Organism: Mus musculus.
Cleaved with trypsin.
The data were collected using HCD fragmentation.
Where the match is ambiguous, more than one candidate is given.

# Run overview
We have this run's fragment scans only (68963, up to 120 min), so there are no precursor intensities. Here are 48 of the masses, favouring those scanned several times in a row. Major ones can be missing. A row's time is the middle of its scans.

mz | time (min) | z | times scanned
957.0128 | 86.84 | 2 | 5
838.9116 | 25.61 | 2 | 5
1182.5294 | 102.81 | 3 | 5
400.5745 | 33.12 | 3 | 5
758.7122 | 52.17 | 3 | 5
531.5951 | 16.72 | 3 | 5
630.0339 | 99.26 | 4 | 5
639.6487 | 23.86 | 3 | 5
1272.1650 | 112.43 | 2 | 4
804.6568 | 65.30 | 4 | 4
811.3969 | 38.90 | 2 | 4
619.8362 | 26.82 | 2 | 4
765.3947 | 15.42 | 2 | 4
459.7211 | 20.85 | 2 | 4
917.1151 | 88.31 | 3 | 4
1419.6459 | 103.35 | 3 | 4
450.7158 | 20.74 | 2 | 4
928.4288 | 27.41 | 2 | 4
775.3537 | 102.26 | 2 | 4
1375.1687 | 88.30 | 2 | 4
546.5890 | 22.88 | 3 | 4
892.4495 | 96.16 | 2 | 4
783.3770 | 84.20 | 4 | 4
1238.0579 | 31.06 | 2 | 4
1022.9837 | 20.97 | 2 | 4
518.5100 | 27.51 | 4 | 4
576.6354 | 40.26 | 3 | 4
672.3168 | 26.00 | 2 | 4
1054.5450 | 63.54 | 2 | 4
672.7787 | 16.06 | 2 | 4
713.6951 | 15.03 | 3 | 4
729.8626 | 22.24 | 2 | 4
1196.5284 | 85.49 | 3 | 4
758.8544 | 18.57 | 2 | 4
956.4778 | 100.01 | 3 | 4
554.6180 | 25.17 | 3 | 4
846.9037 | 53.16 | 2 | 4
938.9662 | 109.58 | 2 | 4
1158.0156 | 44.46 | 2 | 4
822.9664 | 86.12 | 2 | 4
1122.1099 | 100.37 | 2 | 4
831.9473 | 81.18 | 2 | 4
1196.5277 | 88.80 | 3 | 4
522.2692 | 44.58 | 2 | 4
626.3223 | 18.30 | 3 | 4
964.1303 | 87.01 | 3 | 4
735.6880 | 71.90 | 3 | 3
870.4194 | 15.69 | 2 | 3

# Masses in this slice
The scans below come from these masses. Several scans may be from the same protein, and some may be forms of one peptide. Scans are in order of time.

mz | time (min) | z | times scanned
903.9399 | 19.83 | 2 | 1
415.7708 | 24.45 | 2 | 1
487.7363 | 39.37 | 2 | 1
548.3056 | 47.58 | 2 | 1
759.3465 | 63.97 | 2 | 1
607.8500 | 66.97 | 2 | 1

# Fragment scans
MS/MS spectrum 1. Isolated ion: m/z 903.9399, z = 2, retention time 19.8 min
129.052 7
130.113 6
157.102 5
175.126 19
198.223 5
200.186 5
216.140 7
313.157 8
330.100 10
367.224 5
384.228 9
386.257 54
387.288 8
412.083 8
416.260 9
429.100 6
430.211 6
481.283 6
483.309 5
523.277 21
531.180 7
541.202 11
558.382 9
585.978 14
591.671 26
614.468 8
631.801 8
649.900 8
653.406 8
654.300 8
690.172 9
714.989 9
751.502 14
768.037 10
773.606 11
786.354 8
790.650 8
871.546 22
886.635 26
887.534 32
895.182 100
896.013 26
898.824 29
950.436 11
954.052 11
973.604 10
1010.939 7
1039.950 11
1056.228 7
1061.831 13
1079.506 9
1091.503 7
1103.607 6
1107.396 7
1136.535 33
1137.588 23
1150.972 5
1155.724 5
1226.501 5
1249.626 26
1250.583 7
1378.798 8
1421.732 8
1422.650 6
Possible peptides:
  QSNVELGEAQEVHPGGR (confidence 90%)
Marked peaks: 523.277 is y(5); 654.300 is b(6)-NH3; 1079.506 is y(10); 1136.535 is y(11); 1249.626 is y(12)

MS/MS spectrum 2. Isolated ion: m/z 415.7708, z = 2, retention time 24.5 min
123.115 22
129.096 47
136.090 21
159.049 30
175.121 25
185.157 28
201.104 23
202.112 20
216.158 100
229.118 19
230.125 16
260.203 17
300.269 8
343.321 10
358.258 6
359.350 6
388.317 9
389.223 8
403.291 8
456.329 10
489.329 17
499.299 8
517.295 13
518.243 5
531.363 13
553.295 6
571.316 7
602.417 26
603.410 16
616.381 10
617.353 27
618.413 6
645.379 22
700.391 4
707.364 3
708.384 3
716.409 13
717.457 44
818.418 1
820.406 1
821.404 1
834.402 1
Possible peptides:
  LDLTKLK (confidence 90%)
Marked peaks: 229.118 is b(2); 260.203 is y(2); 489.329 is y(4); 602.417 is y(5); 603.410 is y(5) isotope; 717.457 is y(6)

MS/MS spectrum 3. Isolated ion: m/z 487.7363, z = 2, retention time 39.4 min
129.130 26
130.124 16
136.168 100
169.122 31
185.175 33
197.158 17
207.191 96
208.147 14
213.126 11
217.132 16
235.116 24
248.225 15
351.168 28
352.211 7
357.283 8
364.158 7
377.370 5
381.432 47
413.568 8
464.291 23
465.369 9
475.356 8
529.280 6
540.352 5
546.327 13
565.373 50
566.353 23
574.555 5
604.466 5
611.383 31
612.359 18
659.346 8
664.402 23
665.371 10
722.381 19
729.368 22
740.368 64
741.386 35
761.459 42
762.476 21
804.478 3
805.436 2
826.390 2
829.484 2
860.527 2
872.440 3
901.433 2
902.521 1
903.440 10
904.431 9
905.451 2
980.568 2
Possible peptides:
  AYEFLCTK (confidence 99%)
Marked peaks: 235.116 is b(2); 351.168 is y(3); 364.158 is b(3); 722.381 is y(6)-H2O; 740.368 is y(6); 903.440 is y(7); 904.431 is y(7) isotope

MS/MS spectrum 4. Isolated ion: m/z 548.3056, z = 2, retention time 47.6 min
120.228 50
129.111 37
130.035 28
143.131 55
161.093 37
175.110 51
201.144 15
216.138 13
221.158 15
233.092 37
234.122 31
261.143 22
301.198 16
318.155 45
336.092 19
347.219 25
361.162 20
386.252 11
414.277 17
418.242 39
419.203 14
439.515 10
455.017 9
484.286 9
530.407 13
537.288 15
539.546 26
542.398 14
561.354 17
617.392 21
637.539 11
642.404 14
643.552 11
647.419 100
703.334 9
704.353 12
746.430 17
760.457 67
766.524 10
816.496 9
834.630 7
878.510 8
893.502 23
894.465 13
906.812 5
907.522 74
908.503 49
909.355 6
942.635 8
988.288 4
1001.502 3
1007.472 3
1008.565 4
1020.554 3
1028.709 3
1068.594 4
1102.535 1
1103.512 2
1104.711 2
Possible peptides:
  STFISNVLSK (confidence 80%)
Marked peaks: 161.093 is a(2); 216.138 is y(2)-H2O; 318.155 is b(3)-H2O; 347.219 is y(3); 760.457 is y(7); 907.522 is y(8); 1008.565 is y(9)

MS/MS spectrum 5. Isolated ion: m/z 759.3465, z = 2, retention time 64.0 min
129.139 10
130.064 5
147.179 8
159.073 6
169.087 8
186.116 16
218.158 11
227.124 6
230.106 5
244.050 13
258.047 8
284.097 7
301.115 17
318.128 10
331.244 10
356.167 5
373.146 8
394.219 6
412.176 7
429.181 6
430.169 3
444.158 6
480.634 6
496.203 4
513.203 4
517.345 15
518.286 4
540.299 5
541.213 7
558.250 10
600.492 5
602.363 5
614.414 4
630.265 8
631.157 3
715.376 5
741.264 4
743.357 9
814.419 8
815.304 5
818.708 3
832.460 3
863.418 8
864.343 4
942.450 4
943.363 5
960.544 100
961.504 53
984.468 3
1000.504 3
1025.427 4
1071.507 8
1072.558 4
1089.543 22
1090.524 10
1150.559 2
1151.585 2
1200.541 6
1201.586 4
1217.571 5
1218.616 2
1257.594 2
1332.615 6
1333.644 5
Possible peptides:
  ANDQEPCGWWLAK (confidence 99%)
Marked peaks: 218.158 is y(2); 284.097 is b(3)-NH3; 301.115 is b(3); 331.244 is y(3); 429.181 is b(4); 541.213 is b(5)-NH3; 741.264 is b(7)-NH3; 815.304 is b(8); 863.418 is y(7); 1071.507 is y(9)-H2O; 1089.543 is y(9); 1200.541 is y(10)-NH3; 1217.571 is y(10); 1332.615 is y(11)

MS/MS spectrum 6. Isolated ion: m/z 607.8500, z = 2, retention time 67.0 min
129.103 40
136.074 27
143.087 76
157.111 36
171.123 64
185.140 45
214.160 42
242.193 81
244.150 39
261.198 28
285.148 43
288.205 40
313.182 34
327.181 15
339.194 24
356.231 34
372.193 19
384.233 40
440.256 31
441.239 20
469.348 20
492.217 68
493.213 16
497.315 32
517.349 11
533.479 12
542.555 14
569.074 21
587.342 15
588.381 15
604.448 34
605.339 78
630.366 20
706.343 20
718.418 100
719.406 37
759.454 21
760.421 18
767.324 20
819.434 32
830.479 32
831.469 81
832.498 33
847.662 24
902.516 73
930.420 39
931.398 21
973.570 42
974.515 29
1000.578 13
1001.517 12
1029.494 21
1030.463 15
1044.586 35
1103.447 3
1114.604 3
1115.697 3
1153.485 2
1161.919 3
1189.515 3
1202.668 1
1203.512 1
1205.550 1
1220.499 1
Possible peptides:
  GLAAALLLCQNK (confidence 99%)
Marked peaks: 129.103 is y(1)-H2O; 214.160 is a(3); 313.182 is b(4); 356.231 is a(5); 372.193 is y(3)-NH3; 384.233 is b(5); 492.217 is y(4); 493.213 is y(4) isotope; 497.315 is b(6); 718.418 is y(6); 831.469 is y(7); 902.516 is y(8); 973.570 is y(9); 1044.586 is y(10)

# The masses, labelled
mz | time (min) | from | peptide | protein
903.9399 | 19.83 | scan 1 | QSNVELGEAQEVHPGGR | Shroom3
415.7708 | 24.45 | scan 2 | LDLTKLK | Ddx21
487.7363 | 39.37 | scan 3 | AYEFLCTK | Dnajc13
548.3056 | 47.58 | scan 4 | STFISNVLSK (uncertain) | Ahctf1, if the peptide is right
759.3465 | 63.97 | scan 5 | ANDQEPCGWWLAK | Fxr1
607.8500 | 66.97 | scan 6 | GLAAALLLCQNK | Sart1